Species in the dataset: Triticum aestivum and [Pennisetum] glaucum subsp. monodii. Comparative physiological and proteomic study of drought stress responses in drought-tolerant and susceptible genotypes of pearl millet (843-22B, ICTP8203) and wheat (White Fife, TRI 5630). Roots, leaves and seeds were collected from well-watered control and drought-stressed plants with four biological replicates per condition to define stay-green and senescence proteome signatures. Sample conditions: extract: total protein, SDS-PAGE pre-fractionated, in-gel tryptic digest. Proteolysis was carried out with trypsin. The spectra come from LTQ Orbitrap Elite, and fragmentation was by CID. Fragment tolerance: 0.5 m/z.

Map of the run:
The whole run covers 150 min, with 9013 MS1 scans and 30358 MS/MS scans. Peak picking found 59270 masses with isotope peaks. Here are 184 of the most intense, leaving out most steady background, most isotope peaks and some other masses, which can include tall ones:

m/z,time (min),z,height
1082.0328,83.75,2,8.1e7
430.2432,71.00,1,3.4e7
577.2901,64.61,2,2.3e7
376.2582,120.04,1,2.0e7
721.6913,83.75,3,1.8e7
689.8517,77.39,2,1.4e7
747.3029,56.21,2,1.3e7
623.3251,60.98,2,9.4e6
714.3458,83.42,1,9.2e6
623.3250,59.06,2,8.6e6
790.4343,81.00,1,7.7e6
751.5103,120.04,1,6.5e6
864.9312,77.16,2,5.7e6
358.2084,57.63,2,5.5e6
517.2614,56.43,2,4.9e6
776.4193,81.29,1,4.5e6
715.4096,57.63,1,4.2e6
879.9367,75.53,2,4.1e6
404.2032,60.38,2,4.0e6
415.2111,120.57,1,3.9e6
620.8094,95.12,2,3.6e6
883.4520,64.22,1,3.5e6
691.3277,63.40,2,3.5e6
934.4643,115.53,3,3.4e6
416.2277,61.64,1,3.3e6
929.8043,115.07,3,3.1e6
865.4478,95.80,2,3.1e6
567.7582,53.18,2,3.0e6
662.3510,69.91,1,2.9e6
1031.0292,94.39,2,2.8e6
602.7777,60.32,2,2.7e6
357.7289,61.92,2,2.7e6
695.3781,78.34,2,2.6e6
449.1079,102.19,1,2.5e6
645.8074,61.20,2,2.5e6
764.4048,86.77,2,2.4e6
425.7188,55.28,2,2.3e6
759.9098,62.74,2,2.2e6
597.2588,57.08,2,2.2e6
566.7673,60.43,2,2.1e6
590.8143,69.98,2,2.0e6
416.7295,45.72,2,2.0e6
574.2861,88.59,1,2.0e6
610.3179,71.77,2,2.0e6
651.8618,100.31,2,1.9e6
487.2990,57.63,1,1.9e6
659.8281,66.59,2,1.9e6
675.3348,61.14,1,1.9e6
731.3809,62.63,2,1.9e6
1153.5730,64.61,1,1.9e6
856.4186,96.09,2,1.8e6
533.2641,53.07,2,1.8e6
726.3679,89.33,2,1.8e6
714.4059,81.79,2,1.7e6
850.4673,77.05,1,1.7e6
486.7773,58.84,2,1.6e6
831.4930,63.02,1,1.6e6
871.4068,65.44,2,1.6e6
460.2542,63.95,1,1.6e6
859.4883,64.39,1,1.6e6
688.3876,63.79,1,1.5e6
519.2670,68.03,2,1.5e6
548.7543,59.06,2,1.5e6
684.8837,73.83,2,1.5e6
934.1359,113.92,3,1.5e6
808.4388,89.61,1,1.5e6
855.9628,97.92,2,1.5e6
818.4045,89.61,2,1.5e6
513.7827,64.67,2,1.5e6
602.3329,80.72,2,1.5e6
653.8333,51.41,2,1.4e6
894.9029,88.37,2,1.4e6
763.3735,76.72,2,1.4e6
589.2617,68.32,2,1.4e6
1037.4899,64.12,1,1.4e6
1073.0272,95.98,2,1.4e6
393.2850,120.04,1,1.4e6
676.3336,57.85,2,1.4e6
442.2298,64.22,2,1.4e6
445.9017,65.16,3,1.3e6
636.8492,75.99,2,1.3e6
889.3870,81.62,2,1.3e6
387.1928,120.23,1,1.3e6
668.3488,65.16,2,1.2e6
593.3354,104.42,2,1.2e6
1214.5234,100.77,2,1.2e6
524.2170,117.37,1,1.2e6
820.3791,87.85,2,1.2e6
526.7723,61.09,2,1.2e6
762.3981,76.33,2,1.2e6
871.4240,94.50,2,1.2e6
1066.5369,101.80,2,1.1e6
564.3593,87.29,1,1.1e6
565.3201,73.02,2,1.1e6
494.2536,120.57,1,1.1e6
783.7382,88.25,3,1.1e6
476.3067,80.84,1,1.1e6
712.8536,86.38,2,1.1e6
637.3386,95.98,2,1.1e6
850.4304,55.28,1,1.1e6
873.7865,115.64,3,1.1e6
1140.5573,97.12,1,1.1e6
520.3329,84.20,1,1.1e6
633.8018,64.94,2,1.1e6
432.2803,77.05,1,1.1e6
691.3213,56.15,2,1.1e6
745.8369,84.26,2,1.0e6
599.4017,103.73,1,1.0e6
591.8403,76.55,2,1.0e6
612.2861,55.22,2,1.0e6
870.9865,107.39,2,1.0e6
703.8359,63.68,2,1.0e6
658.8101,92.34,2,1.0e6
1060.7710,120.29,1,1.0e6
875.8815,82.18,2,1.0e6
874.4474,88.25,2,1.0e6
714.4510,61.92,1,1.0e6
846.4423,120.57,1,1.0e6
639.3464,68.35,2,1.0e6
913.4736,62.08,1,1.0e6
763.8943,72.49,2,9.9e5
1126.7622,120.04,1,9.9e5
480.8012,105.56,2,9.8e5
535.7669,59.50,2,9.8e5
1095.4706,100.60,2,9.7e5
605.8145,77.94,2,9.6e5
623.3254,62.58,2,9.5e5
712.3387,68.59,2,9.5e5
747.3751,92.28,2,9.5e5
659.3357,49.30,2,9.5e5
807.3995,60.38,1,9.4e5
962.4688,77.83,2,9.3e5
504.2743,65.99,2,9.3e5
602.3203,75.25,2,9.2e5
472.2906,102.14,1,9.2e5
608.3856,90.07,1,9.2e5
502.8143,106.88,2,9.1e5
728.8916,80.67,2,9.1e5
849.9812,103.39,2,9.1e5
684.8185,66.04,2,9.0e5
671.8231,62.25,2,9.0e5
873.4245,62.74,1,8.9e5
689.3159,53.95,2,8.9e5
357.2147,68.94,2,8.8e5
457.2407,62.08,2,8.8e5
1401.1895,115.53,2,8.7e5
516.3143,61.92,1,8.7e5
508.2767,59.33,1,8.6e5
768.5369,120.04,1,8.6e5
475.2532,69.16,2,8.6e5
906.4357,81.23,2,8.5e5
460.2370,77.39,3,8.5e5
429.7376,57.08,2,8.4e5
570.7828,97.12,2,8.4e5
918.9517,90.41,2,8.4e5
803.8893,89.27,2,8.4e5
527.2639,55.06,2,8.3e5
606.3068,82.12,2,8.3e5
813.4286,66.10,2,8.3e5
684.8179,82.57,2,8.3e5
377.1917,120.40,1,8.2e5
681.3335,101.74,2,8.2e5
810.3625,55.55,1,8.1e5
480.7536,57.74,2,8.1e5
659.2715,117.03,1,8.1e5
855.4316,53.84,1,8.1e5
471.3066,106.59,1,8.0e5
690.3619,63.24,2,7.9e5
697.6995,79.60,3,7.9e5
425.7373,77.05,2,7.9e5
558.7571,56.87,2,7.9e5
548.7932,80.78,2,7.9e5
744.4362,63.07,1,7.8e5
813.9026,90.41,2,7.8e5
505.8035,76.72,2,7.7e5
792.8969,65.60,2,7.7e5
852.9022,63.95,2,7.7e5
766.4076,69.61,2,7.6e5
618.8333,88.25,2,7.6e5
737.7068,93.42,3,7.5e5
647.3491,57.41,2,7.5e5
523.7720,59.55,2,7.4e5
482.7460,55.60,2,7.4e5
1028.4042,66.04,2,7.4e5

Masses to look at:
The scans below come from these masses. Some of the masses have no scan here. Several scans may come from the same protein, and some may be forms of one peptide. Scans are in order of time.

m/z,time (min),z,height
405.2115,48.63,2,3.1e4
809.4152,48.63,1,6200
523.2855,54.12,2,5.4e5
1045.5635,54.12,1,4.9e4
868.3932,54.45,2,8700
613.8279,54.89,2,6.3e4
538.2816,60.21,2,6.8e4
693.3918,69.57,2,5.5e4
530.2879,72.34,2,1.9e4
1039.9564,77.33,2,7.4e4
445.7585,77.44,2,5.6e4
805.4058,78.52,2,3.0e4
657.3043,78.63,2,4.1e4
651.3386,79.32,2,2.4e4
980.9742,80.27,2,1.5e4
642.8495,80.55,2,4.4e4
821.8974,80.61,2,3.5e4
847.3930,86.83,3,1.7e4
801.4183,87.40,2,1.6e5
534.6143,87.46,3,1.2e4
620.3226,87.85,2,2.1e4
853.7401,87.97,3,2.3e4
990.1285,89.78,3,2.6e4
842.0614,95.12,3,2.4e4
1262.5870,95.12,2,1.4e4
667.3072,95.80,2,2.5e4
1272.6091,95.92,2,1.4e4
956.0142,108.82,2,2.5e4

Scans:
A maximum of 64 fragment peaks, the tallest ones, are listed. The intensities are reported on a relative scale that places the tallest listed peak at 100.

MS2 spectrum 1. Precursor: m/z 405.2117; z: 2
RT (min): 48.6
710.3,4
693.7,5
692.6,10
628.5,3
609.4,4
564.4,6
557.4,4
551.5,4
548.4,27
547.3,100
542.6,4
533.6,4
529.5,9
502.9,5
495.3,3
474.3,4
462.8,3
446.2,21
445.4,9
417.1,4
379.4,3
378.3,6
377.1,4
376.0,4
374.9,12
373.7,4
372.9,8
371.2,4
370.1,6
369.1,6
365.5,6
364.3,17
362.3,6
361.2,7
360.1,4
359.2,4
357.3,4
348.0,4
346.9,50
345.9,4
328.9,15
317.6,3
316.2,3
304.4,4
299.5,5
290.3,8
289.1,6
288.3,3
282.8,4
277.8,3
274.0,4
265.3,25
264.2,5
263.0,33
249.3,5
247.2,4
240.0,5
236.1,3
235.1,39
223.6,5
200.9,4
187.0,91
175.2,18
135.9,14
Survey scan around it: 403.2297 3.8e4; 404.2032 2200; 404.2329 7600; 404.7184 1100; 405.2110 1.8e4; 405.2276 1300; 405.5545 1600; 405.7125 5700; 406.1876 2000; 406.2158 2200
Annotation: {"547.3": "y5", "346.9": "y3", "235.1": "a2", "263.0": "b2", "548.4": "y5 isotope", "265.3": "y5-H2O^2+", "446.2": "y4", "175.2": "y1", "364.3": "b3", "135.9": "imm(Y)", "445.4": "b4-H2O", "290.3": "y2", "710.3": "y6"}
Best match: VYTVGDR
P(correct): 0.99
Next best: none
From: Plantacyanin (CFC21_056403, A0A9R1GJH2, Triticum aestivum)

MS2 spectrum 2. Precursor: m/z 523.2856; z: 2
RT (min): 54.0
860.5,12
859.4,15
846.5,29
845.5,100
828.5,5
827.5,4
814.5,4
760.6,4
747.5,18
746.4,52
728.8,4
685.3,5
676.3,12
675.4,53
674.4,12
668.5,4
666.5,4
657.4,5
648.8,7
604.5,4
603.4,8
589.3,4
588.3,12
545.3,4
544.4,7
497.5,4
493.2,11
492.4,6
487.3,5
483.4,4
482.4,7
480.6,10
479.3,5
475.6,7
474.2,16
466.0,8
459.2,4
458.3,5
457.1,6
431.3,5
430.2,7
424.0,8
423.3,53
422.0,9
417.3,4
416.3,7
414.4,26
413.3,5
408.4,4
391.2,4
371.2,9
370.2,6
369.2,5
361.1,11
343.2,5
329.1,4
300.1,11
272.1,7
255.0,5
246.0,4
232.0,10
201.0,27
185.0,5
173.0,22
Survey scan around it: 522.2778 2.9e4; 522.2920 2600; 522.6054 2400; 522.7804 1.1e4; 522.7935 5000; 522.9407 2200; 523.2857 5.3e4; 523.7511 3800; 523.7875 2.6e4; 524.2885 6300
Annotation: {"845.5": "y8", "423.3": "y8^2+", "675.4": "y6", "746.4": "y7", "846.5": "y8 isotope", "201.0": "b2", "414.4": "y8-H2O^2+", "173.0": "a2", "747.5": "y7 isotope", "474.2": "y4", "588.3": "y5", "676.3": "y6 isotope", "300.1": "b3", "361.1": "y3", "232.0": "y2", "371.2": "b4", "272.1": "a3", "685.3": "b7", "827.5": "y8-H2O", "589.3": "y5 isotope", "814.5": "b8"}
Best match: TVVASNLEGR
P(correct): 0.99
Next best: none
From: a variant or close relative of Glutathione reductase (CFC21_085252, A0A9R1L8F2, Triticum aestivum)

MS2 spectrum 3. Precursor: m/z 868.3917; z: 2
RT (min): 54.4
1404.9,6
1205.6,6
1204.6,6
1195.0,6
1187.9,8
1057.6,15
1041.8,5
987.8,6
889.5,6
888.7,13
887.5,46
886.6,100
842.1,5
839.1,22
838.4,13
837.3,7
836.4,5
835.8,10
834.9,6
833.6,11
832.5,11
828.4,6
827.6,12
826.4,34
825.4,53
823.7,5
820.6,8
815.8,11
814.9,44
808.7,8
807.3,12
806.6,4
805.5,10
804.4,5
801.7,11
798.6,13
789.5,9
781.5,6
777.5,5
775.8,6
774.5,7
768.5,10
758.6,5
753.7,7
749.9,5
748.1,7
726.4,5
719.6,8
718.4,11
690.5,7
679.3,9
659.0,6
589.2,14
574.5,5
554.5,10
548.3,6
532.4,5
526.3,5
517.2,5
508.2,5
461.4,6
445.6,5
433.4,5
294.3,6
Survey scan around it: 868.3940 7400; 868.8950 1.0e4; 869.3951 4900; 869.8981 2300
Annotation: {"886.6": "y9", "887.5": "y9 isotope", "1057.6": "y10", "589.2": "y6", "833.6": "b7-NH3", "718.4": "y7", "832.5": "b7-H2O", "679.3": "b6", "789.5": "y8", "774.5": "y14^2+", "1204.6": "y11", "532.4": "b5"}
Best match: STDVEM[+15.9949]K[+43.0058]PAEANDAAK
P(correct): 0.40
Next best: none
From: MBD domain-containing protein (LOC123110207, A0A3B6LFQ3, Triticum aestivum), if the peptide is right

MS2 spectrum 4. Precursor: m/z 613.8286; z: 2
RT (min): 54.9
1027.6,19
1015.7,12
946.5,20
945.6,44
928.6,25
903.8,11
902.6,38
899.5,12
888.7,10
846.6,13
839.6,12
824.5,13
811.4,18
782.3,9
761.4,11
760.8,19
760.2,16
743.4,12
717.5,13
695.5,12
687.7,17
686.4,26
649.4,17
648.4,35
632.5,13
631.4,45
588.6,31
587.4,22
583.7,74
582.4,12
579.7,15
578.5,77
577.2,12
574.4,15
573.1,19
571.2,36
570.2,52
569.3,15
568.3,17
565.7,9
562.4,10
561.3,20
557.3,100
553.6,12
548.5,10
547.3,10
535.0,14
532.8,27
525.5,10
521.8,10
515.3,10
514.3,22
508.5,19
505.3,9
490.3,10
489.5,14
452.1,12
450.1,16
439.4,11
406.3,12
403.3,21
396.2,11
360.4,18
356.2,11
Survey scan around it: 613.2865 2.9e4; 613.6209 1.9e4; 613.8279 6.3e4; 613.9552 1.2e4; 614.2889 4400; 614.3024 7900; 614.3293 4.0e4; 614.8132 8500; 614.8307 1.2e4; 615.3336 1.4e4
Annotation: {"578.5": "y10^2+", "631.4": "y5", "945.6": "y8", "514.3": "y4-H2O", "403.3": "y3", "946.5": "y8 isotope", "824.5": "b8", "632.5": "y5 isotope", "695.5": "b7", "515.3": "y4-H2O isotope", "888.7": "y7"}
Best match: APIGQEVEGK[+43.0058]R
P(correct): 0.85
Next best: none
From: NADH-cytochrome b5 reductase (CFC21_034561, A0A9R1JLM5, Triticum aestivum)

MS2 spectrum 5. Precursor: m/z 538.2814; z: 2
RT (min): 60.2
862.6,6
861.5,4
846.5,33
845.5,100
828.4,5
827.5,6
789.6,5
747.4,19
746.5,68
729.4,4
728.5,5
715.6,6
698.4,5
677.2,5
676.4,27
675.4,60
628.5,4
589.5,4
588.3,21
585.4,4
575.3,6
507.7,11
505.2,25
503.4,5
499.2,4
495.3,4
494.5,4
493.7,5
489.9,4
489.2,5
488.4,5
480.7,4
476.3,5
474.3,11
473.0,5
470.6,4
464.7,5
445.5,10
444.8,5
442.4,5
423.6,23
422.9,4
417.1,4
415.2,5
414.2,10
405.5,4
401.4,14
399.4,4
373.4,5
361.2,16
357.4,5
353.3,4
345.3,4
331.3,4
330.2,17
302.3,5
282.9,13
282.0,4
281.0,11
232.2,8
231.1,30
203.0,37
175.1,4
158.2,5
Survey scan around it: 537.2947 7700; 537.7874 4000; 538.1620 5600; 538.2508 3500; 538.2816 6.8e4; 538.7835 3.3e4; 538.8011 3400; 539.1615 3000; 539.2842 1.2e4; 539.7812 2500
Annotation: {"845.5": "y8", "746.5": "y7", "675.4": "y6", "203.0": "a2", "846.5": "y8 isotope", "231.1": "b2", "676.4": "y6 isotope", "423.6": "y8^2+", "588.3": "y5", "747.4": "y7 isotope", "330.2": "b3", "361.2": "y3", "401.4": "b4", "474.3": "y4", "715.6": "b7", "158.2": "y1-NH3", "728.5": "y7-H2O", "488.4": "b5", "302.3": "a3", "698.4": "b7-NH3", "175.1": "y1", "585.4": "b6-NH3"}
Best match: MVVASNLEGR
P(correct): 0.99
Next best: none
From: Glutathione reductase (CFC21_085252, A0A9R1L8F2, Triticum aestivum)

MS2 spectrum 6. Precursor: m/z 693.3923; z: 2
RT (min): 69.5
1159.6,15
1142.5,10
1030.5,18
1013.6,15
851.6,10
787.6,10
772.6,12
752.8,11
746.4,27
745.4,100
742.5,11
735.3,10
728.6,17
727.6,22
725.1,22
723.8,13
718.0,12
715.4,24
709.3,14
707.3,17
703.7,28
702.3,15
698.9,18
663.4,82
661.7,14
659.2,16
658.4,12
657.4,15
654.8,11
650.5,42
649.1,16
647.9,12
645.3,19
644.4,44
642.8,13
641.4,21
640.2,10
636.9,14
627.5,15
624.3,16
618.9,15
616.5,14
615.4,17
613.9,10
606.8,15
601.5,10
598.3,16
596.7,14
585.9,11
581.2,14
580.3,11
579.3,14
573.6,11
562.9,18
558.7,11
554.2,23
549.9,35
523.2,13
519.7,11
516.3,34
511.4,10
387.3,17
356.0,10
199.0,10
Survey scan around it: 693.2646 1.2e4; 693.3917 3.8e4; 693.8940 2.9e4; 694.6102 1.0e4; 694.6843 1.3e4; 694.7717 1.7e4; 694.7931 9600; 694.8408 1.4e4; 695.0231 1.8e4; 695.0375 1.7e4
Annotation: {"745.4": "y6", "644.4": "y5", "516.3": "y4", "746.4": "y6 isotope", "641.4": "b5", "645.3": "y5 isotope", "1030.5": "y8", "387.3": "y3", "624.3": "b5-NH3", "1159.6": "y9", "1013.6": "y8-NH3", "636.9": "y10^2+", "742.5": "b6", "1142.5": "y9-NH3"}
Best match: LLENK[+43.0058]TQEIVR
P(correct): 0.90
Next best: none
From: Glutathione reductase (CFC21_085252, A0A9R1L8F2, Triticum aestivum)

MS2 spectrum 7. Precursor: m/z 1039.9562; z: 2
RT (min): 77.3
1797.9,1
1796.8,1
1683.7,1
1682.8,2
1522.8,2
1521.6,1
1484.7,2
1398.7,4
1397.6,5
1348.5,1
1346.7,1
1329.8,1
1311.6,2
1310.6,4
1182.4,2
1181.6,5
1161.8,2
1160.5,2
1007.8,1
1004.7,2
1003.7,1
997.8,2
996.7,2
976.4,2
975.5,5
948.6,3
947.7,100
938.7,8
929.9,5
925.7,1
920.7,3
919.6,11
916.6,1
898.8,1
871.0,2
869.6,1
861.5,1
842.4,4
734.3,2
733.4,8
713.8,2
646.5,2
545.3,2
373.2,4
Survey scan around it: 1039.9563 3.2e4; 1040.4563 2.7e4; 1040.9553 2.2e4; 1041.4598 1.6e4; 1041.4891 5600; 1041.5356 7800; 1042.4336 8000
Annotation: {"947.7": "y18^2+", "919.6": "y8", "938.7": "y18-H2O^2+", "733.4": "y7", "1181.6": "y10", "1397.6": "y12", "1398.7": "y12 isotope", "373.2": "y3", "1310.6": "y11", "920.7": "y8 isotope", "646.5": "y6", "1182.4": "y10 isotope", "1484.7": "y13", "734.3": "y7 isotope", "545.3": "y5", "1311.6": "y11 isotope", "1160.5": "b12"}
Best match: ANPGGPTSSEFDWSTGDTPR
P(correct): 0.99
Next best: none
From: MBD domain-containing protein (LOC123110207, A0A3B6LFQ3, Triticum aestivum)

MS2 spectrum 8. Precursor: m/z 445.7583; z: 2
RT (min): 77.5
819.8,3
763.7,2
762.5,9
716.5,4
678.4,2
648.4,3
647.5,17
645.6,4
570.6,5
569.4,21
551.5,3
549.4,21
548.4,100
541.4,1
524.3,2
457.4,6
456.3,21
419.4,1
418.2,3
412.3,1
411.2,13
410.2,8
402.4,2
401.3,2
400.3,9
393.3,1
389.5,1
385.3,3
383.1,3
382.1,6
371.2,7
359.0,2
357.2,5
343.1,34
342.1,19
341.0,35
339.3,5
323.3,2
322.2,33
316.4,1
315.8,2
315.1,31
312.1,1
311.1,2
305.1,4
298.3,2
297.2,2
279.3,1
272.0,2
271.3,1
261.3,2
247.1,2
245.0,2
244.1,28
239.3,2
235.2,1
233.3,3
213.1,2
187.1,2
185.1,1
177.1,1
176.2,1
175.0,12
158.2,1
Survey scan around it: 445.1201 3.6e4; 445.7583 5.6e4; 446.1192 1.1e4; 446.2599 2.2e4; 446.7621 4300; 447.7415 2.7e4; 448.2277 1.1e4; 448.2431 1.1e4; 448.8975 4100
Annotation: {"548.4": "y4", "343.1": "b4", "322.2": "y2", "244.1": "b3", "549.4": "y4 isotope", "456.3": "b5", "569.4": "b6", "647.5": "y5", "175.0": "y1", "762.5": "y6", "410.2": "y7^2+", "457.4": "b5 isotope", "716.5": "b7", "305.1": "y2-NH3", "418.2": "y3-NH3", "648.4": "y5 isotope", "763.7": "y6 isotope", "419.4": "y3-NH3 isotope"}
Best match: AGDVLLFR
P(correct): 0.99
Next best: none
From: Plantacyanin (CFC21_056403, A0A9R1GJH2, Triticum aestivum)

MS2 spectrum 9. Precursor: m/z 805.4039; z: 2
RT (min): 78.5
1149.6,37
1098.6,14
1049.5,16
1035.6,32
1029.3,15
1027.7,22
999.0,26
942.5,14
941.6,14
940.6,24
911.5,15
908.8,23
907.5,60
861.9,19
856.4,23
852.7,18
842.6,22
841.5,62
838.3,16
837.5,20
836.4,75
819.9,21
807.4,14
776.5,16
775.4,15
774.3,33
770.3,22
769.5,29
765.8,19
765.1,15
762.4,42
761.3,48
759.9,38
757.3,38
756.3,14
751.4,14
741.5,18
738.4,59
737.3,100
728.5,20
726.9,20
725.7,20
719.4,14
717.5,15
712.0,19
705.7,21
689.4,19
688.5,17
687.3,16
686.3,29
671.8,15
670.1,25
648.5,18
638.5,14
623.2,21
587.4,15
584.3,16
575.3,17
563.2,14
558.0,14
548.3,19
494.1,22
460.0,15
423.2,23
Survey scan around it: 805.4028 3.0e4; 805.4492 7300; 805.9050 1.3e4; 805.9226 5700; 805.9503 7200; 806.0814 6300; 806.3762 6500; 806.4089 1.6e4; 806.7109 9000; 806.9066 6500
Annotation: {"737.3": "y6", "836.4": "y7", "907.5": "y8", "738.4": "y6 isotope", "757.3": "b7-NH3", "1149.6": "y10", "774.3": "b7", "1035.6": "y9", "686.3": "b6-NH3", "856.4": "b8-NH3", "423.2": "y3", "494.1": "y4", "623.2": "y5", "837.5": "y7 isotope", "575.3": "b5 or y10^2+", "687.3": "b6-NH3 isotope", "775.4": "b7 isotope", "1098.6": "b10-H2O", "756.3": "b7-H2O"}
Best match: FALENQAVNEATFR
P(correct): 0.99
Next best: none
From: Pyrrolidone-carboxylate peptidase (LOC123051916, W5C673, Triticum aestivum)

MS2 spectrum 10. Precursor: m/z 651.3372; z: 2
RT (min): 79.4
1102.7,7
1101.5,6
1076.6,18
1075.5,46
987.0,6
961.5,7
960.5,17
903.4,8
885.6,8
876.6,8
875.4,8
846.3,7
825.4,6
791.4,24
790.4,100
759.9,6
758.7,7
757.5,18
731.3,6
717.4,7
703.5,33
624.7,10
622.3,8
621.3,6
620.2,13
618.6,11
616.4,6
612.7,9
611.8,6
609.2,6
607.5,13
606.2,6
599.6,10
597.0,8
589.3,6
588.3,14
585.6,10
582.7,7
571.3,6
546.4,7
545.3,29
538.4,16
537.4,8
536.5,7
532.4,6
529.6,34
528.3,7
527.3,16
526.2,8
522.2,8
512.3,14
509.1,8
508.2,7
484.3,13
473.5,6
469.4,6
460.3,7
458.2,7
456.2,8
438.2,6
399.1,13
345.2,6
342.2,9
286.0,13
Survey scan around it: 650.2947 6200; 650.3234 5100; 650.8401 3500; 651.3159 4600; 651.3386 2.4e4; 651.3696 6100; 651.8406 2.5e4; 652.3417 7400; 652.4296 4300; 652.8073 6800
Annotation: {"790.4": "y7", "1075.5": "y10", "703.5": "y6", "791.4": "y7 isotope", "1076.6": "y10 isotope", "960.5": "y9", "538.4": "y10^2+", "512.3": "b5", "588.3": "y5", "399.1": "b4", "484.3": "a5", "342.2": "b3", "903.4": "y8", "460.3": "y4", "961.5": "y9 isotope", "825.4": "b8-NH3", "589.3": "y5 isotope", "345.2": "y3"}
Best match: LLDGLSDQDLGR
P(correct): 0.99
Next best: none
From: Nitroreductase domain-containing protein (A0A3B6U6K6, Triticum aestivum)

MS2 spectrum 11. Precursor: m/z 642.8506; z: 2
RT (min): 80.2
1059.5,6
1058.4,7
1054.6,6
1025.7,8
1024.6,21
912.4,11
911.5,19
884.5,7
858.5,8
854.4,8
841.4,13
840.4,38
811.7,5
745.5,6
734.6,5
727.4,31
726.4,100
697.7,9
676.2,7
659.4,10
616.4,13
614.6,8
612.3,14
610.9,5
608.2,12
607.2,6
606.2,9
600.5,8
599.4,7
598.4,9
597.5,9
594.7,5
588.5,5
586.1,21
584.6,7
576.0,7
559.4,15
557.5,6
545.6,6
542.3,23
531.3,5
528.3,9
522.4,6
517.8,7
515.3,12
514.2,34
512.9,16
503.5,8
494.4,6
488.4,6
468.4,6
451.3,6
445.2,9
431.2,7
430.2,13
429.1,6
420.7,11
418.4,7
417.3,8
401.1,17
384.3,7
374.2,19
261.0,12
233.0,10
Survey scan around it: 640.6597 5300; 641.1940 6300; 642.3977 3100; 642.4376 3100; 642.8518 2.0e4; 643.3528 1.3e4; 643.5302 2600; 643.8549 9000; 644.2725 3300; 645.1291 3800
Annotation: {"726.4": "y6", "840.4": "y7", "514.2": "y4", "727.4": "y6 isotope", "542.3": "b5-NH3", "1024.6": "y9", "911.5": "y8", "374.2": "b3", "401.1": "y3", "512.9": "y9^2+", "559.4": "b5", "612.3": "y5-NH3", "841.4": "y7 isotope", "515.3": "y4 isotope", "261.0": "b2", "912.4": "y8 isotope", "420.7": "y7^2+", "233.0": "a2", "445.2": "b4", "417.3": "a4", "1025.7": "y9 isotope", "884.5": "b8", "384.3": "y3-NH3", "531.3": "a5"}
Best match: LFLANPDLPER
P(correct): 0.99
Next best: none
From: NADH:flavin oxidoreductase/NADH oxidase N-terminal domain-containing protein (LOC123089582, A0A3B6IVV4, Triticum aestivum)

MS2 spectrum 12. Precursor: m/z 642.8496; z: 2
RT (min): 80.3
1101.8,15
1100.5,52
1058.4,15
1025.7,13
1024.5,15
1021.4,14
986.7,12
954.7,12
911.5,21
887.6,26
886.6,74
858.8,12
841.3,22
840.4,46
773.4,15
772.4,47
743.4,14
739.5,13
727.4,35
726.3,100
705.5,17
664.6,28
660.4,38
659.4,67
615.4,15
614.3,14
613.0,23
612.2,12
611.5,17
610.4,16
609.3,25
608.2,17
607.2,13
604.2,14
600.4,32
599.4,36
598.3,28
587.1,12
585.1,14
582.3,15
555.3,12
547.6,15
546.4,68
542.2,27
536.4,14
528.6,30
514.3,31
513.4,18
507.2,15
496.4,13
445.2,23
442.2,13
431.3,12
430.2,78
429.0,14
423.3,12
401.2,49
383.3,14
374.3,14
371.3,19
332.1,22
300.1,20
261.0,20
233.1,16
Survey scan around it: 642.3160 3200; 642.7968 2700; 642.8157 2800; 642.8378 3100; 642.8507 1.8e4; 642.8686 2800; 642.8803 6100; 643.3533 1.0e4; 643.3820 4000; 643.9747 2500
Same precursor as scan 11 and at about the same time. The peaks in common include scan 11's b3, b4, y3, y4, y6, y7, y8 and y9.
Annotation: {"726.3": "y6", "401.2": "y3", "840.4": "y7", "727.4": "y6 isotope", "514.3": "y4", "542.2": "b5-NH3", "445.2": "b4", "841.3": "y7 isotope", "911.5": "y8", "233.1": "a2", "1024.5": "y9", "374.3": "b3", "743.4": "a7", "1025.7": "y9 isotope"}
Best match: LFLANPDLPER
P(correct): 0.98
Next best: none
From: NADH:flavin oxidoreductase/NADH oxidase N-terminal domain-containing protein (LOC123089582, A0A3B6IVV4, Triticum aestivum)

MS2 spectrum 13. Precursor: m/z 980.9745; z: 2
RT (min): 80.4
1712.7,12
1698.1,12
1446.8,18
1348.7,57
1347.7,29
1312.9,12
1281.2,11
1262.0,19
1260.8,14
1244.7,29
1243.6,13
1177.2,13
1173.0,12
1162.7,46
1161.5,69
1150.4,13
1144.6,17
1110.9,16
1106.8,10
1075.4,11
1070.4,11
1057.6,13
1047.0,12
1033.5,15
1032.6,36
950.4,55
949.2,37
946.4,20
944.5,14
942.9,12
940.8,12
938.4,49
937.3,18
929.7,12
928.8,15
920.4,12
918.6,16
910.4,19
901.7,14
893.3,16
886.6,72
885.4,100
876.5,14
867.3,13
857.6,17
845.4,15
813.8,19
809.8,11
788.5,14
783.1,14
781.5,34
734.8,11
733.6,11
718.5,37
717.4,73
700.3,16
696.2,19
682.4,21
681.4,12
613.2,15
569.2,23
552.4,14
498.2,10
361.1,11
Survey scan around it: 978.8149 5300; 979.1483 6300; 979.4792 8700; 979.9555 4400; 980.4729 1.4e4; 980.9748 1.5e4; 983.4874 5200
Annotation: {"885.4": "y8", "717.4": "y6", "886.6": "y8 isotope", "1161.5": "y10", "1162.7": "y10 isotope", "718.5": "y6 isotope", "1032.6": "y9", "781.5": "b8-H2O", "1347.7": "y12", "682.4": "b7-H2O", "1446.8": "y13", "700.3": "b7 or y6-NH3", "1033.5": "y9 isotope", "788.5": "y7", "1057.6": "b10-H2O", "1243.6": "b12", "1712.7": "b16", "1075.4": "b10"}
Best match: AAEELVSVEM[+15.9949]PAPEGWTK with an M+1 precursor
P(correct): 0.99
Next best: none
From: MBD domain-containing protein (LOC123110207, A0A3B6LFQ3, Triticum aestivum)

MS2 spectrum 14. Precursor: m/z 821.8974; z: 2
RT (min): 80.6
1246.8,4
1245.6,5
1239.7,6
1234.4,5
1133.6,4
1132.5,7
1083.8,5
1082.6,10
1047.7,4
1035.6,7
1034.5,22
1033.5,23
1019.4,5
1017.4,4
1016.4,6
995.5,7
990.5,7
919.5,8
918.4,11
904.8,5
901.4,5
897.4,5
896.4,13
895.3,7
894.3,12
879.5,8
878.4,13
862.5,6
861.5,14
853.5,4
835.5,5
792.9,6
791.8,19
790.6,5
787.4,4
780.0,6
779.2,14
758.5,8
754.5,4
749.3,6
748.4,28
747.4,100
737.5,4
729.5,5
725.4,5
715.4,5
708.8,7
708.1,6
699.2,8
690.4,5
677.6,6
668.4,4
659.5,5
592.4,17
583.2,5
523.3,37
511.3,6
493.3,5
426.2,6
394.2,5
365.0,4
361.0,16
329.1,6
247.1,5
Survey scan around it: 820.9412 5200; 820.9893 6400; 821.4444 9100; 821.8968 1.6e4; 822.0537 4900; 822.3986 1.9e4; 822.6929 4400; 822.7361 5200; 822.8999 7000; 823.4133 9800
Annotation: {"747.4": "y6", "748.4": "y6 isotope", "1033.5": "y8", "592.4": "b5-H2O", "361.0": "y2", "878.4": "b7-H2O", "896.4": "b7", "918.4": "y7", "1132.5": "y9", "1016.4": "y8-NH3", "511.3": "b4", "247.1": "b2", "493.3": "b4-H2O", "901.4": "y7-NH3", "897.4": "b7 isotope", "725.4": "b6", "1133.6": "y9 isotope", "1017.4": "y8-NH3 isotope"}
Best match: VFYTVDK[+43.0058]PSSDWR
P(correct): 0.90
Next best: none
From: NADH-cytochrome b5 reductase (CFC21_034561, A0A9R1JLM5, Triticum aestivum)

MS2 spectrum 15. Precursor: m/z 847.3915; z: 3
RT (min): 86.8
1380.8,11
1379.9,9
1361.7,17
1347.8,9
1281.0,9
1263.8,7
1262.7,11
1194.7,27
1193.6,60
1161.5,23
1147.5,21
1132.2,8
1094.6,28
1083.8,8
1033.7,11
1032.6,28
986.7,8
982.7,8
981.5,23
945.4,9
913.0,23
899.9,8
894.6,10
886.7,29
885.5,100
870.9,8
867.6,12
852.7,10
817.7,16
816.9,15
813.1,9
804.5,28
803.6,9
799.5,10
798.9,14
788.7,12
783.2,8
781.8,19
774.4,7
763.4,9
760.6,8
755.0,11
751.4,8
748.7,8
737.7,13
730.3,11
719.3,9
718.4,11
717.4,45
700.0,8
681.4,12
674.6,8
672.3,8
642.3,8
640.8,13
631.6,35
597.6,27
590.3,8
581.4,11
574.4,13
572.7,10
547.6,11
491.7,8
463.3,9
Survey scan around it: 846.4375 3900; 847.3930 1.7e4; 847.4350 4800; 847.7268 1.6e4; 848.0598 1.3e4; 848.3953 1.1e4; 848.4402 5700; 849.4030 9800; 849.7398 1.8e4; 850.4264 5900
Annotation: {"885.5": "y8", "1193.6": "b12", "717.4": "y6", "886.7": "y8 isotope", "1094.6": "b11", "1032.6": "y9", "597.6": "b12^2+", "1194.7": "b12 isotope", "1161.5": "y10", "981.5": "b10", "1361.7": "b14-H2O", "640.8": "b13^2+", "681.4": "b14-H2O^2+", "1262.7": "b13-H2O", "718.4": "y6 isotope", "755.0": "b15^2+", "581.4": "y10^2+ or b6", "1033.7": "y9 isotope", "1347.8": "y12", "1379.9": "b14", "674.6": "y12^2+", "700.0": "y19^3+", "1263.8": "b13-H2O isotope"}
Best match: [+42.0106]-ATGGDHAAEELVSVEM[+15.9949]PAPEGWTK
P(correct): 0.99
Next best: none
From: a variant or close relative of MBD domain-containing protein (LOC123110207, A0A3B6LFQ3, Triticum aestivum)

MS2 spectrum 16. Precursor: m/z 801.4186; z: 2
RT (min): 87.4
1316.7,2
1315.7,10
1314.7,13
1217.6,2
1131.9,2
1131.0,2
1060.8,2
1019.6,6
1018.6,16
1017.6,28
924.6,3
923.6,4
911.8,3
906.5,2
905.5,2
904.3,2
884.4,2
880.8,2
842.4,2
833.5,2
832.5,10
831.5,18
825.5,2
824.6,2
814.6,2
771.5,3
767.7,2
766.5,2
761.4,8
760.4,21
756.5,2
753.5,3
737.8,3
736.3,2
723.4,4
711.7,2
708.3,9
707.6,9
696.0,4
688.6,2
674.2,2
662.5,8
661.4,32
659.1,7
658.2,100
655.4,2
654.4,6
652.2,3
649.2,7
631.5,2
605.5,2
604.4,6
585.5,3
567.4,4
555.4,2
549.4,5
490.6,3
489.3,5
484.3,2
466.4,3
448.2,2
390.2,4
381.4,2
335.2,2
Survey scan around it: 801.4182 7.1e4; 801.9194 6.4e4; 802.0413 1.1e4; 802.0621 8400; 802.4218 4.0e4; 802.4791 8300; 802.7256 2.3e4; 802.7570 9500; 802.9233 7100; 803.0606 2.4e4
Annotation: {"658.2": "y12^2+", "661.4": "y6", "1017.6": "y9", "760.4": "y7", "831.5": "y8", "1018.6": "y9 isotope", "1314.7": "y12", "832.5": "y8 isotope", "1315.7": "y12 isotope", "707.6": "y13^2+", "662.5": "y6 isotope", "761.4": "y7 isotope", "604.4": "y5", "489.3": "y4", "567.4": "b6-H2O", "923.6": "b9-H2O", "390.2": "y3", "585.5": "b6", "771.5": "b7", "753.5": "b7-H2O", "924.6": "b9-H2O isotope", "605.5": "y5 isotope", "1217.6": "y11", "824.6": "b8-H2O", "842.4": "b8"}
Best match: TSVPSIWAVGDVTNR
P(correct): 0.99
Next best: none
From: Glutathione reductase (CFC21_085252, A0A9R1L8F2, Triticum aestivum)

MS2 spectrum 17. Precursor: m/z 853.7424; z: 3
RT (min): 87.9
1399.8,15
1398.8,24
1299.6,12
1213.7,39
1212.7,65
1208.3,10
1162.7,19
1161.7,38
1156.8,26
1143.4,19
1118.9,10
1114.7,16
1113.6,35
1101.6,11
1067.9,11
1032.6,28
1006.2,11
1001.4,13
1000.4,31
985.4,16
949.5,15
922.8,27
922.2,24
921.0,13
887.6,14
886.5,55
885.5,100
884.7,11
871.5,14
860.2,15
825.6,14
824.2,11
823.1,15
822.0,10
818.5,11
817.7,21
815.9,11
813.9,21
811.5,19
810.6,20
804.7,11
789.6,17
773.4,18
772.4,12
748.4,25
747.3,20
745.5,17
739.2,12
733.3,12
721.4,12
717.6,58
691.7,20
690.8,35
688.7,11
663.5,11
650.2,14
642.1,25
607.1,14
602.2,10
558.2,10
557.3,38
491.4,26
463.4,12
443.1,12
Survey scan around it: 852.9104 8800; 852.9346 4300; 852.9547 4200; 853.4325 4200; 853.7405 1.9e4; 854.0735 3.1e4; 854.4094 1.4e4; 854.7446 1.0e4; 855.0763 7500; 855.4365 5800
Annotation: {"885.5": "y8", "1212.7": "b12", "717.6": "y6", "1213.7": "b12 isotope", "557.3": "b11^2+", "1161.7": "y10", "1113.6": "b11", "1000.4": "b10", "1032.6": "y9", "491.4": "y4", "1156.8": "b22^2+", "922.2": "b18^2+", "1398.8": "b14", "1162.7": "y10 isotope", "1114.7": "b11 isotope", "1399.8": "b14 isotope", "871.5": "b9", "607.1": "b12^2+", "1001.4": "b10 isotope", "1299.6": "b13"}
Best match: [+42.0106]-ATGGDRAAEELVSVEM[+15.9949]PAPEGWTK
P(correct): 0.98
Next best: none
From: MBD domain-containing protein (LOC123110207, A0A3B6LFQ3, Triticum aestivum)

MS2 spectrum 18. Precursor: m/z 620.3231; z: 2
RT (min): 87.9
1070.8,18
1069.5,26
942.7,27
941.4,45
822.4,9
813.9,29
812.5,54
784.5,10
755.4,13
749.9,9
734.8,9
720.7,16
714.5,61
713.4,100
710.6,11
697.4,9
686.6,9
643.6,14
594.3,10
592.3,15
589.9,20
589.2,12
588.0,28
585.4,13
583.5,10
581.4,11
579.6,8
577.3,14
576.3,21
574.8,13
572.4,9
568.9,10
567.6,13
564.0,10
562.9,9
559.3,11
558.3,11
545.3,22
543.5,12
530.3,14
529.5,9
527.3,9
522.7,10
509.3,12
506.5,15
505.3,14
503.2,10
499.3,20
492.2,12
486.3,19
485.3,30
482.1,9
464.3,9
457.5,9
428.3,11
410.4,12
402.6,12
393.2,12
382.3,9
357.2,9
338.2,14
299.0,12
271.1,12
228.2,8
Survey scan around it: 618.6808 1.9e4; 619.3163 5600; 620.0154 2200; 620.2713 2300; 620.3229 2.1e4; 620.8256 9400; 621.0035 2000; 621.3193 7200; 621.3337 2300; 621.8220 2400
Annotation: {"713.4": "y5", "812.5": "y6", "941.4": "y7", "485.3": "y3", "1069.5": "y9", "338.2": "y2", "755.4": "b8", "299.0": "b4", "271.1": "a4", "509.3": "b6-H2O", "428.3": "b5", "527.3": "b6", "357.2": "y5^2+", "228.2": "b3"}
Best match: GLGAEVDLFYR
P(correct): 0.99
Next best: none
From: Glutathione reductase (CFC21_085252, A0A9R1L8F2, Triticum aestivum)

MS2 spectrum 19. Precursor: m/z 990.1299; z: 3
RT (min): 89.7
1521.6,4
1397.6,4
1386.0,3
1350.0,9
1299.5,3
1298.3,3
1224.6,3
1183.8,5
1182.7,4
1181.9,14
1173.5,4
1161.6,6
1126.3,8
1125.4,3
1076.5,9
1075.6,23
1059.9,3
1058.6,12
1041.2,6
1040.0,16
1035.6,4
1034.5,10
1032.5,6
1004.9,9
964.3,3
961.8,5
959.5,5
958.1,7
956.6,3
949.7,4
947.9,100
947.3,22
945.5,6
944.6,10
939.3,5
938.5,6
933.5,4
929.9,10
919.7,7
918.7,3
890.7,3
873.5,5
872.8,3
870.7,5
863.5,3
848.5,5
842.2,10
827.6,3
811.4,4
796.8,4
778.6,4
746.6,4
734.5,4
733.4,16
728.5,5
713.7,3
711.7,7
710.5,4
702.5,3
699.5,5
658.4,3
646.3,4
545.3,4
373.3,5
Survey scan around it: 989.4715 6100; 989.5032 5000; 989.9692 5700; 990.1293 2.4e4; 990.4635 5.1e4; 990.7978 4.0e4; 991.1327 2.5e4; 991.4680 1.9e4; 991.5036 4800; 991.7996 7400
Relative to scan 7, the neutral mass is about 889.47 Da heavier. Recurring here: that scan's y3, y5, y6, y7, y8 and y18^2+.
Annotation: {"1075.6": "b9", "947.3": "y18^2+", "1040.0": "y20^2+", "733.4": "y7", "1181.9": "y22^2+ or y10", "1058.6": "b9-NH3", "842.2": "y15^2+", "944.6": "b8-NH3", "1034.5": "y9", "1076.5": "b9 isotope", "1004.9": "y19^2+", "919.7": "y8", "945.5": "b8-NH3 isotope", "699.5": "y12^2+", "373.3": "y3", "961.8": "b8", "873.5": "b7-NH3", "870.7": "y16^2+", "646.3": "y6", "1035.6": "y9 isotope", "545.3": "y5", "734.5": "y7 isotope", "702.5": "b6-NH3"}
Best match: QLNSYLK[+43.0058]ANPGGPTSSEFDWSTGDTPR
P(correct): 0.90
Next best: none
From: MBD domain-containing protein (LOC123110207, A0A3B6LFQ3, Triticum aestivum)

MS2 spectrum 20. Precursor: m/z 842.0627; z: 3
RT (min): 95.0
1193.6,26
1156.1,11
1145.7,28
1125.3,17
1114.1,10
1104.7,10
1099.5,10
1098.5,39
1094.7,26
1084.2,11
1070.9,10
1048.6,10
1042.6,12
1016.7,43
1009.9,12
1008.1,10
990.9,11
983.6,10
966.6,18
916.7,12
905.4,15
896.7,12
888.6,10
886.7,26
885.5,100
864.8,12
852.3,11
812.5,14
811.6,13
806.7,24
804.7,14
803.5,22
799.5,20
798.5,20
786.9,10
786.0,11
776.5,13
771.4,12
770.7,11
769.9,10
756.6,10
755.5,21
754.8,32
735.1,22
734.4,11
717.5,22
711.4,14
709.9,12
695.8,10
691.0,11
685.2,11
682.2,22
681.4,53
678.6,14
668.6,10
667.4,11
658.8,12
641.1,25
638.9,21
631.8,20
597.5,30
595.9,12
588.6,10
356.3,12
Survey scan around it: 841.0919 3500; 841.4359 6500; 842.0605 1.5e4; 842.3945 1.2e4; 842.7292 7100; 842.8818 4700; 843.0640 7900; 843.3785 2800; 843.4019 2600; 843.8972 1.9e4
Relative to scan 15, the neutral mass is about 15.99 Da lighter. Shared peaks include scan 15's b11, b12, b12^2+, b13^2+, b15^2+, y6 and y8. Moved by the same mass: that scan's y9 to 1016.7, y10 to 1145.7.
Annotation: {"885.5": "y8", "681.4": "b14-H2O^2+", "1016.7": "y9", "1098.5": "y20^2+", "754.8": "b15^2+", "597.5": "b12^2+", "1145.7": "y10", "1193.6": "b12", "1094.7": "b11", "641.1": "b13^2+", "717.5": "y6"}
Best match: [+42.0106]-ATGGDHAAEELVSVEMPAPEGWTK
P(correct): 0.90
Next best: none
From: a variant or close relative of MBD domain-containing protein (LOC123110207, A0A3B6LFQ3, Triticum aestivum)

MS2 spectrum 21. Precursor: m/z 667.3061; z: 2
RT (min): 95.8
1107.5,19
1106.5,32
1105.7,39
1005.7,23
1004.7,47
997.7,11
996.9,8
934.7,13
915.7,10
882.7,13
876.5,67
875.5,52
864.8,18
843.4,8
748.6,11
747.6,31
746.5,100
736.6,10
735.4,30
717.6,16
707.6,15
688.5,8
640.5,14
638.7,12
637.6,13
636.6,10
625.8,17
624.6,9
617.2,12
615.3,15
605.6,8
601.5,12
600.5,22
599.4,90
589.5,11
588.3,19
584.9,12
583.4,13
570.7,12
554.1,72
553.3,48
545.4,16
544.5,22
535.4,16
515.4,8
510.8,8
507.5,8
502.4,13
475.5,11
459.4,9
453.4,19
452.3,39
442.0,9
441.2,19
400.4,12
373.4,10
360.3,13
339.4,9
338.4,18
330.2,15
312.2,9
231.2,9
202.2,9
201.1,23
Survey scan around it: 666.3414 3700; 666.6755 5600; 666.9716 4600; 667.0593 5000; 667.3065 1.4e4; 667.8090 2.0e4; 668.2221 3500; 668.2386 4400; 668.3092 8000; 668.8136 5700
Annotation: {"746.5": "y5", "599.4": "y4", "875.5": "y6", "553.3": "y8^2+", "1004.7": "y7", "1105.7": "y8", "452.3": "y3", "1106.5": "y8 isotope", "747.6": "y5 isotope", "735.4": "b6", "1005.7": "y7 isotope", "201.1": "a2", "600.5": "y4 isotope", "588.3": "b5", "330.2": "b3", "312.2": "b3-H2O", "459.4": "b4"}
Best match: DITEEFFNYR
P(correct): 0.99
Next best: none
From: FAD-binding PCMH-type domain-containing protein (LOC123103035, A0A3B6KGF2, Triticum aestivum)

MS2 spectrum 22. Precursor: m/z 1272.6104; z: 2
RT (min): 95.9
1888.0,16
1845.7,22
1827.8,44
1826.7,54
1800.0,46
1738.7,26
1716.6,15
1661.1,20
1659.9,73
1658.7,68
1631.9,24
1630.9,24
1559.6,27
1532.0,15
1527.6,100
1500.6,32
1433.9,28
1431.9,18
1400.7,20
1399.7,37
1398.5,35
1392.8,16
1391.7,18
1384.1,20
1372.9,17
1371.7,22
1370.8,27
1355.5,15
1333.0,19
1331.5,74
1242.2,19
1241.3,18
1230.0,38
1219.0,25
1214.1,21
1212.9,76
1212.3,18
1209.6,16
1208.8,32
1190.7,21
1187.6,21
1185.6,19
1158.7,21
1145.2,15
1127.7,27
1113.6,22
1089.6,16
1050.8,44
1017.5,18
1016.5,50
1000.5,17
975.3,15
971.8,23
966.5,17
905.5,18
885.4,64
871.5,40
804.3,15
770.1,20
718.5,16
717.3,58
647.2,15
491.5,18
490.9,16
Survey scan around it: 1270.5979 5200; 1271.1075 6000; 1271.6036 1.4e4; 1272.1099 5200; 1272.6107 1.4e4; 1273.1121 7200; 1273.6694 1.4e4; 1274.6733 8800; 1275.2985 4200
Annotation: {"1331.5": "y12", "885.4": "y8", "717.3": "y6", "1016.5": "y9", "1050.8": "y19^2+", "1399.7": "b14", "1738.7": "b17-H2O", "1400.7": "b14 isotope", "1185.6": "a12", "1017.5": "y9 isotope", "718.5": "y6 isotope"}
Best match: [+43.0058]-ATGGDRAAEELVSVEMPAPEGWTK
P(correct): 0.30
Next best: none
From: MBD domain-containing protein (LOC123110207, A0A3B6LFQ3, Triticum aestivum), if the peptide is right

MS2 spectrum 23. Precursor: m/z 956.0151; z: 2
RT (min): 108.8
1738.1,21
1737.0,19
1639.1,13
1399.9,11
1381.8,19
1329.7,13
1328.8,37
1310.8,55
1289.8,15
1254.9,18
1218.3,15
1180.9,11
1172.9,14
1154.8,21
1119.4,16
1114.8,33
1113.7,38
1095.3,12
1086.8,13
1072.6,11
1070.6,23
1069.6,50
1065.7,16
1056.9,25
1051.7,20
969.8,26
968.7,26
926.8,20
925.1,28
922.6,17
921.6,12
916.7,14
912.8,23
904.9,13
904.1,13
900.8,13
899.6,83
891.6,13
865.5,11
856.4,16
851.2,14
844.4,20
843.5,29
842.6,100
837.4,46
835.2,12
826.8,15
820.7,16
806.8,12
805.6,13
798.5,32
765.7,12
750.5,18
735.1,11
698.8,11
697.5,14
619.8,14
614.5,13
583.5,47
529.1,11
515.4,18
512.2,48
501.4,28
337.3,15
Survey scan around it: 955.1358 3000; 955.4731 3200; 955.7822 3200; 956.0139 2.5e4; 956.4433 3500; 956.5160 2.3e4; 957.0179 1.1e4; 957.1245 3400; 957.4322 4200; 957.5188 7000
Annotation: {"842.6": "y7", "1069.6": "b12", "512.2": "b5", "583.5": "b6", "1113.7": "y10", "1328.8": "y13", "1114.8": "y10 isotope", "798.5": "b9", "843.5": "y7 isotope", "501.4": "y4", "968.7": "b11", "1070.6": "b12 isotope", "1738.1": "b18 isotope", "1051.7": "b12-H2O", "1737.0": "b18", "697.5": "b8", "614.5": "y5", "1329.7": "y13 isotope", "1399.9": "y14", "529.1": "y9^2+"}
Best match: [-17.0265]-QIGMVAGGTGITPMLQVVR
P(correct): 0.99
Next best: none
From: NADH-cytochrome b5 reductase (CFC21_034561, A0A9R1JLM5, Triticum aestivum)

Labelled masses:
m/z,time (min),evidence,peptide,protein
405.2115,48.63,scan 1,VYTVGDR,Plantacyanin (A0A9R1GJH2)
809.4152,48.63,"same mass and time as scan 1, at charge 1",VYTVGDR,Plantacyanin (A0A9R1GJH2)
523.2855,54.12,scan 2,TVVASNLEGR,a variant or close relative of Glutathione reductase (A0A9R1L8F2)
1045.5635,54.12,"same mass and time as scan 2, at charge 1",TVVASNLEGR,a variant or close relative of Glutathione reductase (A0A9R1L8F2)
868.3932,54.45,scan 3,STDVEM[+15.9949]K[+43.0058]PAEANDAAK (only a guess),"MBD domain-containing protein (A0A3B6LFQ3), if the peptide is right"
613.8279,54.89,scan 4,APIGQEVEGK[+43.0058]R,NADH-cytochrome b5 reductase (A0A9R1JLM5)
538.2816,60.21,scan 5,MVVASNLEGR,Glutathione reductase (A0A9R1L8F2)
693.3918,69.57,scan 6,LLENK[+43.0058]TQEIVR,Glutathione reductase (A0A9R1L8F2)
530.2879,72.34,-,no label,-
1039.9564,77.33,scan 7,ANPGGPTSSEFDWSTGDTPR,MBD domain-containing protein (A0A3B6LFQ3)
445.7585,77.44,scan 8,AGDVLLFR,Plantacyanin (A0A9R1GJH2)
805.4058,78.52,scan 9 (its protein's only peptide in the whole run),FALENQAVNEATFR,Pyrrolidone-carboxylate peptidase (W5C673) (rests on one peptide)
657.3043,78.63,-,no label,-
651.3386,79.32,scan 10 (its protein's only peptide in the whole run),LLDGLSDQDLGR,Nitroreductase domain-containing protein (A0A3B6U6K6) (rests on one peptide)
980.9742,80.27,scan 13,AAEELVSVEM[+15.9949]PAPEGWTK with an M+1 precursor,MBD domain-containing protein (A0A3B6LFQ3)
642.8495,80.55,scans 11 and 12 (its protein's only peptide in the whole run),LFLANPDLPER,NADH:flavin oxidoreductase/NADH oxidase N-terminal domain-containing protein (A0A3B6IVV4) (rests on one peptide)
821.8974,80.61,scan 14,VFYTVDK[+43.0058]PSSDWR,NADH-cytochrome b5 reductase (A0A9R1JLM5)
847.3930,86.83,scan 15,[+42.0106]-ATGGDHAAEELVSVEM[+15.9949]PAPEGWTK,a variant or close relative of MBD domain-containing protein (A0A3B6LFQ3)
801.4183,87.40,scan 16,TSVPSIWAVGDVTNR,Glutathione reductase (A0A9R1L8F2)
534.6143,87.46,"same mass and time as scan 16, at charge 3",TSVPSIWAVGDVTNR,Glutathione reductase (A0A9R1L8F2)
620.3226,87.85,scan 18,GLGAEVDLFYR,Glutathione reductase (A0A9R1L8F2)
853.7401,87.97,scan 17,[+42.0106]-ATGGDRAAEELVSVEM[+15.9949]PAPEGWTK,MBD domain-containing protein (A0A3B6LFQ3)
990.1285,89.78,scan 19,QLNSYLK[+43.0058]ANPGGPTSSEFDWSTGDTPR,MBD domain-containing protein (A0A3B6LFQ3)
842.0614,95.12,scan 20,[+42.0106]-ATGGDHAAEELVSVEMPAPEGWTK,a variant or close relative of MBD domain-containing protein (A0A3B6LFQ3)
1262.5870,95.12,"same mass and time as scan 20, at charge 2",[+42.0106]-ATGGDHAAEELVSVEMPAPEGWTK,a variant or close relative of MBD domain-containing protein (A0A3B6LFQ3)
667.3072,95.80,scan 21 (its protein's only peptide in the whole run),DITEEFFNYR,FAD-binding PCMH-type domain-containing protein (A0A3B6KGF2) (rests on one peptide)
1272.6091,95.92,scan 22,[+43.0058]-ATGGDRAAEELVSVEMPAPEGWTK (only a guess),"MBD domain-containing protein (A0A3B6LFQ3), if the peptide is right"
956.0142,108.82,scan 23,[-17.0265]-QIGMVAGGTGITPMLQVVR,NADH-cytochrome b5 reductase (A0A9R1JLM5)

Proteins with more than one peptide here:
- Scans 1 and 8: 2 peptides of Plantacyanin (CFC21_056403, A0A9R1GJH2, Triticum aestivum). These scans cover residues 30-36 and 54-61 of its 124 residues.
- Scans 2, 5, 6, 16 and 18: 5 peptides of Glutathione reductase (CFC21_085252, A0A9R1L8F2, Triticum aestivum) or of its close relatives.
- Scans 4, 14 and 23: 3 peptides of NADH-cytochrome b5 reductase (CFC21_034561, A0A9R1JLM5, Triticum aestivum). These scans cover residues 100-110, 172-190 and 232-244 of its 310 residues.
- Scans 7, 13, 15, 17, 19 and 20: 5 peptides of MBD domain-containing protein (LOC123110207, A0A3B6LFQ3, Triticum aestivum) or of its close relatives. Scans 3 and 22 may belong here too.